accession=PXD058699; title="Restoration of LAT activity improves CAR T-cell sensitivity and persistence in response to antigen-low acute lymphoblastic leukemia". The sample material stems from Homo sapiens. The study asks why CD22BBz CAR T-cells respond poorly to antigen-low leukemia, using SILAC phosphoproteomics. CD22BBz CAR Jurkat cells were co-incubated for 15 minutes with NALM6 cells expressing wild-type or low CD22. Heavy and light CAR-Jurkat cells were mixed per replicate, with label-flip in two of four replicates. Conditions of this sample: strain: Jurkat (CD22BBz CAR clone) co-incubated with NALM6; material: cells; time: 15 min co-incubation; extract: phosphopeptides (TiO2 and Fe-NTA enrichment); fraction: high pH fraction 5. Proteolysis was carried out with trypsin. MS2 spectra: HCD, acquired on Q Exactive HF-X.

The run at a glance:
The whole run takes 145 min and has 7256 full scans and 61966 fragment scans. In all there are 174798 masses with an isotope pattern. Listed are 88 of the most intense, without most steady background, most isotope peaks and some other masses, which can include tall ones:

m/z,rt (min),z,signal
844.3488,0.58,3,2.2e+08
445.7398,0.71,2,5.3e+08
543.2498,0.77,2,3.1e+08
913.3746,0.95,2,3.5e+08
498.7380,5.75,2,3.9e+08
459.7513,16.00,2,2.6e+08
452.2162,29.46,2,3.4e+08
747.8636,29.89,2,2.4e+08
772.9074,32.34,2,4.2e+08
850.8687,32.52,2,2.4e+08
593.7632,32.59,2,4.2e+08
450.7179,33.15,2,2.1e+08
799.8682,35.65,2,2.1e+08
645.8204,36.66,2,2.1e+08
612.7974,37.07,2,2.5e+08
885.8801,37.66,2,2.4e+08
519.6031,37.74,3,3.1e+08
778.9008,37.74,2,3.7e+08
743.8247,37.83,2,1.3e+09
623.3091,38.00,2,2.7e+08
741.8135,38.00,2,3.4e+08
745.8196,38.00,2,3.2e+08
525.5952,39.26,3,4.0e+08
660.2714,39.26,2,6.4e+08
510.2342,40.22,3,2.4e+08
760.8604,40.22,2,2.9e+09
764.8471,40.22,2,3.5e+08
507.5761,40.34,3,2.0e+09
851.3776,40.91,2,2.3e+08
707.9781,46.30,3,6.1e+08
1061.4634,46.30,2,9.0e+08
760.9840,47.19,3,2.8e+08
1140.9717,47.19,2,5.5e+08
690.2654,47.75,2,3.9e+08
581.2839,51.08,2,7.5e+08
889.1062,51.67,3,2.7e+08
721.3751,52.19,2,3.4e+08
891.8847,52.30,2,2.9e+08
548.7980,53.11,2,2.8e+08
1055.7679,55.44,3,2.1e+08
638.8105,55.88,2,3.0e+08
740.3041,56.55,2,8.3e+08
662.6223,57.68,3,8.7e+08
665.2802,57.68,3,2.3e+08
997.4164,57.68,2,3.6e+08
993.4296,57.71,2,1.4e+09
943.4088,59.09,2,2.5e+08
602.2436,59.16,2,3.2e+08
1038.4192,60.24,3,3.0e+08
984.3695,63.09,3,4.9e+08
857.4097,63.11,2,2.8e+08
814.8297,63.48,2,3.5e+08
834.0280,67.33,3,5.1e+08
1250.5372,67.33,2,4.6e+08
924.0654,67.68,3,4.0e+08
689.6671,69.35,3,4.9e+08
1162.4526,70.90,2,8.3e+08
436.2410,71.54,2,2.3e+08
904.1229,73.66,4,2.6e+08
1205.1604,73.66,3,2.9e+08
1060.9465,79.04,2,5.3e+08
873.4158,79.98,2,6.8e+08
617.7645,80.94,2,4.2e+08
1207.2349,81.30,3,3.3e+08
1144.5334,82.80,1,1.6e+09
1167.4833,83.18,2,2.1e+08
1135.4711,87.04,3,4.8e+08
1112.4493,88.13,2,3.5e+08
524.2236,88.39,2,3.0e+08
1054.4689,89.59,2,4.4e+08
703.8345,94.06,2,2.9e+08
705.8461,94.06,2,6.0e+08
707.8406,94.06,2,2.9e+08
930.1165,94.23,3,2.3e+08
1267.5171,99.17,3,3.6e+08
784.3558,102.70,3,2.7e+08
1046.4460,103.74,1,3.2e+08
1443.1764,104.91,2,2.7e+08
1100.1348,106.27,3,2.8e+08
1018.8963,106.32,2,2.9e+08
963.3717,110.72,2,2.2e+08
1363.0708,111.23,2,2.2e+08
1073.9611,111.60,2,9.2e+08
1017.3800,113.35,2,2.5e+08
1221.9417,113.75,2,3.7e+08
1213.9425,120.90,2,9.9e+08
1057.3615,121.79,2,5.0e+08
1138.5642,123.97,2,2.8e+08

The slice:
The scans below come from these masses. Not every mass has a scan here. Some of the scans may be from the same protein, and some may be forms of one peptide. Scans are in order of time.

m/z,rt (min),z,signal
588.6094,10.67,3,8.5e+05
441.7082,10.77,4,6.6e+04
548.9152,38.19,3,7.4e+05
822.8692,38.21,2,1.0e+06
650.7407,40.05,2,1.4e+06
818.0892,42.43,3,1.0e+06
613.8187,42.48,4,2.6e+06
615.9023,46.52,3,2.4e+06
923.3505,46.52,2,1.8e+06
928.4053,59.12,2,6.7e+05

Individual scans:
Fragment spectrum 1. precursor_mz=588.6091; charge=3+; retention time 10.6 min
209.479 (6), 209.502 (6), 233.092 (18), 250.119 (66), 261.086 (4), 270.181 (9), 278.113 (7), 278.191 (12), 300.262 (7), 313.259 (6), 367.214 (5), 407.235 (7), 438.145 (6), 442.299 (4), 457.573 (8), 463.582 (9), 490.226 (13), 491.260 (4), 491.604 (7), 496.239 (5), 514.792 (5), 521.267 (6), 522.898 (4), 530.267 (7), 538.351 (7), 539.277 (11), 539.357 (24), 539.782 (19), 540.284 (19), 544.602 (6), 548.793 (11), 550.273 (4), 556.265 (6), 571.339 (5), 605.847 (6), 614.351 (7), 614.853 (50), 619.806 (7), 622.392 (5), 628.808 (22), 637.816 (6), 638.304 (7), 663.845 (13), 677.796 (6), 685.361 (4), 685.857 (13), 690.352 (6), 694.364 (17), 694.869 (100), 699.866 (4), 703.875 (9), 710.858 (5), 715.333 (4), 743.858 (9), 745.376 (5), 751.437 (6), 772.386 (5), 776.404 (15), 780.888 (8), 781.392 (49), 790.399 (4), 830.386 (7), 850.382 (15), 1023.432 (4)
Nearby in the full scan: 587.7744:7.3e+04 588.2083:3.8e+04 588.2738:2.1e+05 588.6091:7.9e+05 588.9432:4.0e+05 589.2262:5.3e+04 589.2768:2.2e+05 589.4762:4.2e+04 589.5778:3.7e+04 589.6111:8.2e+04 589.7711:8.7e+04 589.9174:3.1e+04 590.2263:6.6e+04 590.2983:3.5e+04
Assigned peaks: 250.12 (a2); 261.09 (b2-NH3); 270.18 (y4++); 278.11 (b2); 313.26 (y2); 438.15 (b3); 442.30 (y3); 496.24 (y11+++); 514.79 (y8-H3PO4++); 539.36 (y4); 571.34 (y9-H3PO4++); 614.85 (y10-H3PO4++); 622.39 (y5-H3PO4); 663.85 (y10++); 694.87 (y11-H3PO4++); 743.86 (y11++); 751.44 (y6-H3PO4); 776.40 (y12-H3PO4++)
Sequence: NYC(+57.02)SLR(+6.02)DET(+79.97)PER(+6.02)K(+4.03)
Est. probability: 99%

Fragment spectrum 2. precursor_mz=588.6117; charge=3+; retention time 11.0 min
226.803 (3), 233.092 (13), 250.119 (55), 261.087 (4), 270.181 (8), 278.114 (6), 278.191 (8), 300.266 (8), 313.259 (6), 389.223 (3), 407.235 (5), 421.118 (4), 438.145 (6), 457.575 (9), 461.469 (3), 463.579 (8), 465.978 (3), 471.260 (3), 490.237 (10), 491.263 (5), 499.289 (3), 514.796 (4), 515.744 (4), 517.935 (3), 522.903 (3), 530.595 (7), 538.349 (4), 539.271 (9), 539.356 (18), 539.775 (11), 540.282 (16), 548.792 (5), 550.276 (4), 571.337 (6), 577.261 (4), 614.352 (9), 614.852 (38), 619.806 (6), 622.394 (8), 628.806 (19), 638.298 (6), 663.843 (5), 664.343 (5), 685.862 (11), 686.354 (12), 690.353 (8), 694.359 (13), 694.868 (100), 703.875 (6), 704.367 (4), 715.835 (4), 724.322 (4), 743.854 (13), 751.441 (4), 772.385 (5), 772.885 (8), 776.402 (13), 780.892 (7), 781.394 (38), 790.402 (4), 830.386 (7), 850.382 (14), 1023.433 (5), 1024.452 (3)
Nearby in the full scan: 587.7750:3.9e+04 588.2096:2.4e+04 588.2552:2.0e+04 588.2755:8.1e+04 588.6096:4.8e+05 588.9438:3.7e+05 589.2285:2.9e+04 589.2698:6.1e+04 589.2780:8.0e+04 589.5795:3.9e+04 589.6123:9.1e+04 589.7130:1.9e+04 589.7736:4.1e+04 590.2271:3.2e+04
Same precursor as scan 1 and at about the same time. Shared peaks include scan 1's b2, b3, y2, y4, y4++, y10++ and y11++.
Assigned peaks: 250.12 (a2); 261.09 (b2-NH3); 270.18 (y4++); 278.11 (b2); 313.26 (y2); 389.22 (internal PER(+6.02)); 421.12 (b3-NH3); 438.15 (b3); 514.80 (y8-H3PO4++); 539.36 (y4); 571.34 (y9-H3PO4++); 614.85 (y10-H3PO4++); 622.39 (y5-H3PO4); 663.84 (y10++); 664.34 (y10++ iso1); 694.87 (y11-H3PO4++); 743.85 (y11++); 751.44 (y6-H3PO4); 776.40 (y12-H3PO4++)
Sequence: NYC(+57.02)SLR(+6.02)DET(+79.97)PER(+6.02)K(+4.03)
Est. probability: 65%

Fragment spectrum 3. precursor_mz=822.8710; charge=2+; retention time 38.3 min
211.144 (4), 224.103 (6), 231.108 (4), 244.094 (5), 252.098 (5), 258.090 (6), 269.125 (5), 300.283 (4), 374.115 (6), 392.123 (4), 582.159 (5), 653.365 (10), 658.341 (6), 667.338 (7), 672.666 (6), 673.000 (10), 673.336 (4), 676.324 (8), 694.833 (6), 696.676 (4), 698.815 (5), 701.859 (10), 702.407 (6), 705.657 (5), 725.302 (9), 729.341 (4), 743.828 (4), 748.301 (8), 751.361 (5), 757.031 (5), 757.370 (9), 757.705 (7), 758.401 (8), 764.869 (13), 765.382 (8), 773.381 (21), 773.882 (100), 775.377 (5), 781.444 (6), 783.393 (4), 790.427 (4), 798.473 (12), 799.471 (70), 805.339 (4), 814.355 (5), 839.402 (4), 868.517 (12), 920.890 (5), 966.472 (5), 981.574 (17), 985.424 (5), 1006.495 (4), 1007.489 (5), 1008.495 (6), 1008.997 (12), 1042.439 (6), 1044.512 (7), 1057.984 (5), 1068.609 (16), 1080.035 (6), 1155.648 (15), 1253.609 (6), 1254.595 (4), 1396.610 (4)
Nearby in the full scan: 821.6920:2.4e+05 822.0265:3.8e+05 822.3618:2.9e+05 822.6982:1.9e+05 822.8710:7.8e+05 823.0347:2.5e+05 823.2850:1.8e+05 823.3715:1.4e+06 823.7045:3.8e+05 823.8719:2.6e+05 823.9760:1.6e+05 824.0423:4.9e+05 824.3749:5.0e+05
Assigned peaks: 374.12 (b4-H2O); 392.12 (b4); 658.34 (y11-H3PO4++); 698.82 (b13-H3PO4++); 701.86 (y12-H3PO4++); 702.41 (y5); 748.30 (b8-H3PO4); 773.88 (parent-H3PO4++); 799.47 (y6); 814.36 (parent-NH3++); 966.47 (y7); 981.57 (y8-H3PO4); 1068.61 (y9-H3PO4); 1155.65 (y10-H3PO4); 1253.61 (y10); 1396.61 (b13-H3PO4)
Sequence: SGSC(+57.02)SSLS(+79.97)PPR(+6.02)YEK(+4.03)
Est. probability: 99%

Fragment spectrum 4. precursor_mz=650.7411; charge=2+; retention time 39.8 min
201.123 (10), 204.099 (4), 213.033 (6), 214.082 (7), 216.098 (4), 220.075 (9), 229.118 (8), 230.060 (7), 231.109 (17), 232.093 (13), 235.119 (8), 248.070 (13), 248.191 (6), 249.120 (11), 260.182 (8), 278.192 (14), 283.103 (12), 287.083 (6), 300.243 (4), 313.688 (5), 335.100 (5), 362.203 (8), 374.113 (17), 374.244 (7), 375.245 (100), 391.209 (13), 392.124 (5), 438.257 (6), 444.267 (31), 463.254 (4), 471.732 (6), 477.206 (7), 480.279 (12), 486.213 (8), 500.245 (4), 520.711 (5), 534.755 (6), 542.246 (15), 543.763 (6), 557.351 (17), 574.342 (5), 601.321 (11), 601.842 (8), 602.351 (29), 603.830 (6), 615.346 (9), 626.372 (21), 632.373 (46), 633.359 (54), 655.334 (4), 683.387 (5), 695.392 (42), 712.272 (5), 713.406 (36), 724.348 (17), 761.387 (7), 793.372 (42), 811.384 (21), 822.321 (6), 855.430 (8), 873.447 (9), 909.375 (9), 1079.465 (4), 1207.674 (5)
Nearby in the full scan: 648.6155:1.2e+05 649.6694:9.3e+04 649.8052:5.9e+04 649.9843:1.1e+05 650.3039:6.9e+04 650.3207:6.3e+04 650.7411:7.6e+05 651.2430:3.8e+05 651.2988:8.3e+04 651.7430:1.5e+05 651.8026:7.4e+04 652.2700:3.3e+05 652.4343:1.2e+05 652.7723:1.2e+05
Assigned peaks: 204.10 (a3); 214.08 (b3-H2O); 232.09 (b3); 260.18 (y2-H2O); 278.19 (y2); 335.10 (internal SC(+57.02)S); 374.11 (b4-H2O); 375.25 (y3); 392.12 (b4); 444.27 (y4-H3PO4); 486.21 (y8-H3PO4++); 542.25 (y4); 557.35 (y5-H3PO4); 655.33 (y5); 724.35 (y6-H3PO4); 811.38 (y7-H3PO4); 822.32 (y6); 909.38 (y7)
Sequence: SGSC(+57.02)SS(+79.97)LS(+79.97)PPR(+6.02)
Est. probability: 98%

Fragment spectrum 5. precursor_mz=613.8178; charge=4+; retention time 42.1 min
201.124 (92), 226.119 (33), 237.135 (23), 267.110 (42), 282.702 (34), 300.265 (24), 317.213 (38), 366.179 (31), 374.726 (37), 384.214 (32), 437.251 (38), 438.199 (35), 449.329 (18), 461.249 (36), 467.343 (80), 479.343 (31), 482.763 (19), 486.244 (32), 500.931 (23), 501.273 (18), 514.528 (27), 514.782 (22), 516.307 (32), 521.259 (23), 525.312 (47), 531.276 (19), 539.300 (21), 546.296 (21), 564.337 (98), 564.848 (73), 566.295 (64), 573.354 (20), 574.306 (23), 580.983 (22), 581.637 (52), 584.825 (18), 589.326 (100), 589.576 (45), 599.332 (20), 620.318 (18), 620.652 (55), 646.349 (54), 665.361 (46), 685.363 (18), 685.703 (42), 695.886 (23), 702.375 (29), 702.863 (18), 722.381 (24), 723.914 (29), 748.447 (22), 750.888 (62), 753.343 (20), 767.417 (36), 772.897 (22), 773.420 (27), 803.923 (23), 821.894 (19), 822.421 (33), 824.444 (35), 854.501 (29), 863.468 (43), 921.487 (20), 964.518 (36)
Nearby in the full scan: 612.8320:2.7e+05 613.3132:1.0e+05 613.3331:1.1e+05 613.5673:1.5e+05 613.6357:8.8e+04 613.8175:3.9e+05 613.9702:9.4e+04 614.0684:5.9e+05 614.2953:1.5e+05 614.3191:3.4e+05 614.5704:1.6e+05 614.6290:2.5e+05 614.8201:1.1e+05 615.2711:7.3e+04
Assigned peaks: 201.12 (b2); 226.12 (internal PQ); 237.14 (internal VH); 267.11 (internal HE); 282.70 (y5++); 317.21 (y6-H3PO4++); 366.18 (internal VHE); 374.73 (y7-H3PO4++); 437.25 (b4); 438.20 (internal PPQD); 449.33 (y4-H2O); 467.34 (y4); 482.76 (y9-H3PO4++); 566.30 (b5); 589.33 (parent-H3PO4++++); 589.58 (parent-H3PO4++++ iso1); 646.35 (b12++); 665.36 (b6); 695.89 (b13++); 702.38 (y13-H3PO4++); 722.38 (b7); 748.45 (y7-H3PO4); 750.89 (y14-H3PO4++); 803.92 (b15++); 854.50 (b8); 863.47 (y8-H3PO4); 964.52 (y9-H3PO4)
Sequence: SLVHEVGK(+4.03)PPQDVTDDS(+79.97)PPSK(+4.03)K(+4.03)
Est. probability: 99%

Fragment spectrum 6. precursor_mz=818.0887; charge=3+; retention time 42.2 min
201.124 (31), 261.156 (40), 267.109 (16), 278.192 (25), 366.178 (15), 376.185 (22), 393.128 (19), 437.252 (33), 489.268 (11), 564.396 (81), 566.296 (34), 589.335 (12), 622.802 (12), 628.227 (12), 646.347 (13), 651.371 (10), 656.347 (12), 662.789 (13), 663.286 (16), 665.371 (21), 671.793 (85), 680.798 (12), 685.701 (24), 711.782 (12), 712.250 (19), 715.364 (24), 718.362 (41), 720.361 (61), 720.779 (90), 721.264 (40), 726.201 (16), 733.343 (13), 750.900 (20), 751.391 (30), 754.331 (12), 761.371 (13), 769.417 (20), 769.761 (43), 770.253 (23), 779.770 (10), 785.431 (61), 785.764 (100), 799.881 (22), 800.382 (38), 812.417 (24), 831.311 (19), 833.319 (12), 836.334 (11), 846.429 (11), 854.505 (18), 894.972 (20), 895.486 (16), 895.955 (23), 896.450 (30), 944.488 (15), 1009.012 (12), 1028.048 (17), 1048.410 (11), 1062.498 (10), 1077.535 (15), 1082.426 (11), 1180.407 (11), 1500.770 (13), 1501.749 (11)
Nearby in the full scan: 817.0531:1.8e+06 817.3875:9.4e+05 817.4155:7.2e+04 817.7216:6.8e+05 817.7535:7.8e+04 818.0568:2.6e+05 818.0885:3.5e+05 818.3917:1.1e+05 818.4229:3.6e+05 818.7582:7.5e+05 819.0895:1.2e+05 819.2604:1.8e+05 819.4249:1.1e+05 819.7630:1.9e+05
Same neutral mass as scan 5, in a different charge state and at about the same time. Recurring here: that scan's b2, b4, b5, b6, b8 and b12++.
Assigned peaks: 201.12 (b2); 366.18 (internal VHE); 437.25 (b4); 564.40 (y5); 566.30 (b5); 646.35 (b12++); 665.37 (b6); 718.36 (y19+++); 750.90 (y14-H3PO4++); 785.43 (parent-H3PO4+++); 785.76 (parent-H3PO4+++ iso1); 799.88 (y14++); 800.38 (y14++ iso1); 812.42 (parent-NH3+++); 846.43 (y7); 854.51 (b8); 895.96 (b17-H3PO4++); 896.45 (b17-H3PO4++ iso1); 1028.05 (y19-H3PO4++); 1062.50 (y9); 1500.77 (y14-H3PO4)
Sequence: SLVHEVGK(+4.03)PPQDVTDDS(+79.97)PPSK(+4.03)K(+4.03)
Est. probability: 98%

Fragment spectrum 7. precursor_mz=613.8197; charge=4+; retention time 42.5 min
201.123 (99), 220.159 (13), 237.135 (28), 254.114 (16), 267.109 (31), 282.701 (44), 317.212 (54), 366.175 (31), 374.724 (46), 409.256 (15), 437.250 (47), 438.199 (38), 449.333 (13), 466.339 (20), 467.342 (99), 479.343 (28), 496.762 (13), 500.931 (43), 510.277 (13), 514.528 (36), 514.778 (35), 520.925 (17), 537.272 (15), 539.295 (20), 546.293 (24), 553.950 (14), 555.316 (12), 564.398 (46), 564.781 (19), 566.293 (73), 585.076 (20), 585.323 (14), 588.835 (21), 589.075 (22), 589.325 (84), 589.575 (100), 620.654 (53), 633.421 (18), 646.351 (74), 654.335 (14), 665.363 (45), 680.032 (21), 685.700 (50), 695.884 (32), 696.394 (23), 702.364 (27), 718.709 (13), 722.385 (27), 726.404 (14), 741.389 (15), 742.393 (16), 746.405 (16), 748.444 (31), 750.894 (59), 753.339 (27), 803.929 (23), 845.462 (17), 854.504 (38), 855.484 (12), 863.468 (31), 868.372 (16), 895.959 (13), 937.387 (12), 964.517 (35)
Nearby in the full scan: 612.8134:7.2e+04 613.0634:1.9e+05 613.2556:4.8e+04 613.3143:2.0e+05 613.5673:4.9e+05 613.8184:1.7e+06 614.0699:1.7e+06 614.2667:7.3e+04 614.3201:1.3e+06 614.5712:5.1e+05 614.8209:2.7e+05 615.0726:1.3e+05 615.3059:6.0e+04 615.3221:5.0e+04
Same neutral mass as scan 6, at another charge and at about the same time. Shared peaks include scan 6's b2, b4, b5, b6, b8, b12++ and y5.
Assigned peaks: 201.12 (b2); 220.16 (internal SK(+4.03)); 237.14 (internal VH); 267.11 (internal HE); 282.70 (y5++); 317.21 (y6-H3PO4++); 366.18 (internal VHE); 374.72 (y7-H3PO4++); 409.26 (a4); 437.25 (b4); 438.20 (internal PPQD); 449.33 (y4-H2O); 467.34 (y4); 564.40 (y5); 566.29 (b5); 588.84 (b11++); 589.33 (parent-H3PO4++++); 589.58 (parent-H3PO4++++ iso1); 633.42 (y6-H3PO4); 646.35 (b12++); 665.36 (b6); 695.88 (b13++); 702.36 (y13-H3PO4++); 722.39 (b7); 746.41 (b14++); 748.44 (y7-H3PO4); 750.89 (y14-H3PO4++); 803.93 (b15++); 845.46 (y16-H3PO4++); 854.50 (b8); 863.47 (y8-H3PO4); 964.52 (y9-H3PO4)
Sequence: SLVHEVGK(+4.03)PPQDVTDDS(+79.97)PPSK(+4.03)K(+4.03)
Est. probability: 99%

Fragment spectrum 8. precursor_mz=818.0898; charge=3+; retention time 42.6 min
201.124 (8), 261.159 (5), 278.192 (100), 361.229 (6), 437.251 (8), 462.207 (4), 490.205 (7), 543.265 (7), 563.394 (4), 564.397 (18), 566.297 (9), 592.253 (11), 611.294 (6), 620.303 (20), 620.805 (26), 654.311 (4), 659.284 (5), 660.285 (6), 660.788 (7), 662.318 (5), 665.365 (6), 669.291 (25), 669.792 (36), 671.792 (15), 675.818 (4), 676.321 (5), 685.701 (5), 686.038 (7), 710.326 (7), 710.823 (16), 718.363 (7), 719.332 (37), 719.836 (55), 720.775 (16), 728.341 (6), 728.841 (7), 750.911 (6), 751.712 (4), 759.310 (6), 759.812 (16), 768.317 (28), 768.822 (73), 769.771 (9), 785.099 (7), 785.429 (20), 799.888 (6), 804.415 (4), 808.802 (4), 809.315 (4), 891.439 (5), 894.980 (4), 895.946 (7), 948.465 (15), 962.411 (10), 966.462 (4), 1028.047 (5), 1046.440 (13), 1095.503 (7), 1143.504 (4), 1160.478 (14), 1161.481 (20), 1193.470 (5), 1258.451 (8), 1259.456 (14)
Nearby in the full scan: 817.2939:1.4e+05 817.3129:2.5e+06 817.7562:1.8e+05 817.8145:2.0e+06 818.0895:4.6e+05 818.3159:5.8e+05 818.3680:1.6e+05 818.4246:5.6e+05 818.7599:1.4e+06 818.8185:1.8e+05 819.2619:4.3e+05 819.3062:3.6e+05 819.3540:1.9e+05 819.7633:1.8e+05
The same neutral mass as scan 7, at another charge and at about the same time. Recurring here: scan 7's b2, b4, b5, b6 and y5.
Assigned peaks: 201.12 (b2); 437.25 (b4); 564.40 (y5); 566.30 (b5); 665.37 (b6); 718.36 (y19+++); 785.43 (parent-H3PO4+++); 799.89 (y14++); 895.95 (b17-H3PO4++); 1028.05 (y19-H3PO4++)
Sequence: SLVHEVGK(+4.03)PPQDVTDDS(+79.97)PPSK(+4.03)K(+4.03)
Est. probability: 55%
Other contenders: SLVHEVGK(+4.03)PPQDVT(+79.97)DDSPPSK(+4.03)K(+4.03) (10%)
Same sequence; the site is what is uncertain.

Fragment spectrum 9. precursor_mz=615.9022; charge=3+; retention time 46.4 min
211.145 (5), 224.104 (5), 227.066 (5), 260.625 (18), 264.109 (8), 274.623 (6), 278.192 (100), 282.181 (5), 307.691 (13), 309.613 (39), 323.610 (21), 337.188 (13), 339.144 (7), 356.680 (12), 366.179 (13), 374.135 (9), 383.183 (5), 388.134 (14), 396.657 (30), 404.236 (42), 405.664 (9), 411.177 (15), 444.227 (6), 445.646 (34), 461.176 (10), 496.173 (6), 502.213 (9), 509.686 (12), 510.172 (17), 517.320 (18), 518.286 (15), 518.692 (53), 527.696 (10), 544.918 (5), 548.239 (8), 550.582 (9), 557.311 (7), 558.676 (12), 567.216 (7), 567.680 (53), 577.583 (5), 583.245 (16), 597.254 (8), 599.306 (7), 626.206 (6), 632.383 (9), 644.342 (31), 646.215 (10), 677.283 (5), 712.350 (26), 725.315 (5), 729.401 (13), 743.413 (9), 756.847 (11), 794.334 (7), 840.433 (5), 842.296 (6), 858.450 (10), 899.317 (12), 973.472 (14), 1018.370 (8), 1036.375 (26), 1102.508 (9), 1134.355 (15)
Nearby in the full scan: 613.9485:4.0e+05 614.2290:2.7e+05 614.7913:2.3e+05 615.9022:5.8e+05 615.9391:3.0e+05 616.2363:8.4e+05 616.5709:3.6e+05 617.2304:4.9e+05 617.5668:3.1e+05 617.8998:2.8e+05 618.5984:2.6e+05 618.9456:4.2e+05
Assigned peaks: 211.15 (internal PI); 264.11 (b3-H3PO4); 274.62 (b5-H3PO4++); 278.19 (y2); 307.69 (y6-H3PO4++); 323.61 (b5++); 339.14 (b6-H3PO4++); 356.68 (y6++); 388.13 (b6++); 396.66 (b7-H3PO4++); 404.24 (y4-H3PO4); 411.18 (b4-H3PO4); 445.65 (b7++); 461.18 (b8-H3PO4++); 502.21 (y4); 510.17 (b8++); 517.32 (y5-H3PO4); 518.69 (b9-H3PO4++); 548.24 (b5-H3PO4); 558.68 (b9-H2O++); 567.22 (b10-H3PO4++); 567.68 (b9++); 583.25 (parent-H3PO4+++); 646.22 (b5); 677.28 (b6-H3PO4); 712.35 (y6); 729.40 (y7-H3PO4); 858.45 (y8-H3PO4); 973.47 (y9-H3PO4); 1036.38 (b9-H3PO4); 1102.51 (y10-H3PO4); 1134.36 (b9)
Sequence: HGS(+79.97)FHEDEDPIGS(+79.97)PR(+6.02)
Est. probability: 99%

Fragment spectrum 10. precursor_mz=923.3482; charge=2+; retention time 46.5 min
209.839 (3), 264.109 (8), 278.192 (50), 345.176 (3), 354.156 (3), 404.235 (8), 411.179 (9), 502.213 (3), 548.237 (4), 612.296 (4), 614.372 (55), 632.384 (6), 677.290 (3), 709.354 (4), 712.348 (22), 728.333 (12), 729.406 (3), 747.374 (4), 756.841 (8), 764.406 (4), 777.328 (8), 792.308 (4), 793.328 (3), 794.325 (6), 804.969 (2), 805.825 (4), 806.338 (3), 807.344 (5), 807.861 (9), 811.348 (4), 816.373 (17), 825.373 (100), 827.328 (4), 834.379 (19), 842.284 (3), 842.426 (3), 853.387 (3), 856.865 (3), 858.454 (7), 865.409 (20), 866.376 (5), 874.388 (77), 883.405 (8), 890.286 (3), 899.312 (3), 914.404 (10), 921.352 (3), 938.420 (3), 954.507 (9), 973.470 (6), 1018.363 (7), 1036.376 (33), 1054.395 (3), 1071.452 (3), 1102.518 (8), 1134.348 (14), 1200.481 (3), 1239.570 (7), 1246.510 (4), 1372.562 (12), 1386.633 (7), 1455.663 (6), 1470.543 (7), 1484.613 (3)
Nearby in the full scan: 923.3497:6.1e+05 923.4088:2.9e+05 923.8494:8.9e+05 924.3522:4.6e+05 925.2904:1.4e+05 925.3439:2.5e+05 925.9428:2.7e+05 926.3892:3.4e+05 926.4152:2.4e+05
Same neutral mass as scan 9, in a different charge state and at about the same time. The peaks in common include that scan's b9, y2, y4 and y6.
Assigned peaks: 264.11 (b3-H3PO4); 278.19 (y2); 404.24 (y4-H3PO4); 411.18 (b4-H3PO4); 502.21 (y4); 548.24 (b5-H3PO4); 614.37 (y6-H3PO4); 677.29 (b6-H3PO4); 712.35 (y6); 729.41 (y7-H3PO4); 777.33 (y13-H3PO4++); 792.31 (b7-H3PO4); 805.83 (y14-H3PO4++); 858.45 (y8-H3PO4); 890.29 (b7); 921.35 (b8-H3PO4); 938.42 (y8-H2O); 973.47 (y9-H3PO4); 1036.38 (b9-H3PO4); 1071.45 (y9); 1102.52 (y10-H3PO4); 1134.35 (b9); 1200.48 (y10); 1239.57 (y11-H3PO4); 1246.51 (b11-H3PO4); 1386.63 (y12-H3PO4); 1470.54 (b13-H3PO4); 1484.61 (y12)
Sequence: HGS(+79.97)FHEDEDPIGS(+79.97)PR(+6.02)
Est. probability: 99%

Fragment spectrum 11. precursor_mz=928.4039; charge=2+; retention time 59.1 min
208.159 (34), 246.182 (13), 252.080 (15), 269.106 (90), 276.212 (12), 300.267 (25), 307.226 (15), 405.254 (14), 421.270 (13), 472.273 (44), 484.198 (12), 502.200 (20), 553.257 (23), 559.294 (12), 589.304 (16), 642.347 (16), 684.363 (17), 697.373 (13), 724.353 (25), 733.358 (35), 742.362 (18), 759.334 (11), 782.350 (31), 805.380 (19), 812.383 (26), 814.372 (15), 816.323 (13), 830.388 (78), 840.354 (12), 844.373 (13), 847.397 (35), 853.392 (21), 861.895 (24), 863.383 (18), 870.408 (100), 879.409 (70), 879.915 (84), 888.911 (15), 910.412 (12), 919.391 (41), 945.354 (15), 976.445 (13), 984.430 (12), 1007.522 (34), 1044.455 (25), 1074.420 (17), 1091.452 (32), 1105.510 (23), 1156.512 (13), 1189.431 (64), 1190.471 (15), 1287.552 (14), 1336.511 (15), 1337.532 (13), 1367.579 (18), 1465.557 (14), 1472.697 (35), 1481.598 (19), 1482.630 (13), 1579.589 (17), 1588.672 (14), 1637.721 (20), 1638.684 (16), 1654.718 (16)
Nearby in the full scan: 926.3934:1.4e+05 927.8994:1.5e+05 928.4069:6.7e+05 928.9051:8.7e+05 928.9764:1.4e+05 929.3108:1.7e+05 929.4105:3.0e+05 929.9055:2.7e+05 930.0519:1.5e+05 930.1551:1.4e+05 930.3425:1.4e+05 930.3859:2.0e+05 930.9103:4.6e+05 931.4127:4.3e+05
Assigned peaks: no assignments
Sequence: none found

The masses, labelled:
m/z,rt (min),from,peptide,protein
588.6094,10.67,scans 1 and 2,NYC(+57.02)SLR(+6.02)DET(+79.97)PER(+6.02)K(+4.03),SPEN
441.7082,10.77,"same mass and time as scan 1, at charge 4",NYC(+57.02)SLR(+6.02)DET(+79.97)PER(+6.02)K(+4.03),SPEN
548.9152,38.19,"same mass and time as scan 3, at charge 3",SGSC(+57.02)SSLS(+79.97)PPR(+6.02)YEK(+4.03),SPEN
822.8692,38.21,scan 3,SGSC(+57.02)SSLS(+79.97)PPR(+6.02)YEK(+4.03),SPEN
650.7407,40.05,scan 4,SGSC(+57.02)SS(+79.97)LS(+79.97)PPR(+6.02),SPEN
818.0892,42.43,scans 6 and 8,SLVHEVGK(+4.03)PPQDVTDDS(+79.97)PPSK(+4.03)K(+4.03),SPEN
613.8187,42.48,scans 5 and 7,SLVHEVGK(+4.03)PPQDVTDDS(+79.97)PPSK(+4.03)K(+4.03),SPEN
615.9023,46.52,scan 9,HGS(+79.97)FHEDEDPIGS(+79.97)PR(+6.02),SPEN
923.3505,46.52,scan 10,HGS(+79.97)FHEDEDPIGS(+79.97)PR(+6.02),SPEN
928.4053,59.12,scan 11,unlabelled,-

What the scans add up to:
- Scans 1, 3, 4, 5, 6, 7, 9 and 10: 5 peptides of Msx2-interacting protein (SPEN, Q96T58). These scans cover residues 763-776, 1132-1144, 1206-1227 and 1266-1280 of its 3664 residues. Scans 2 and 8 may belong here too.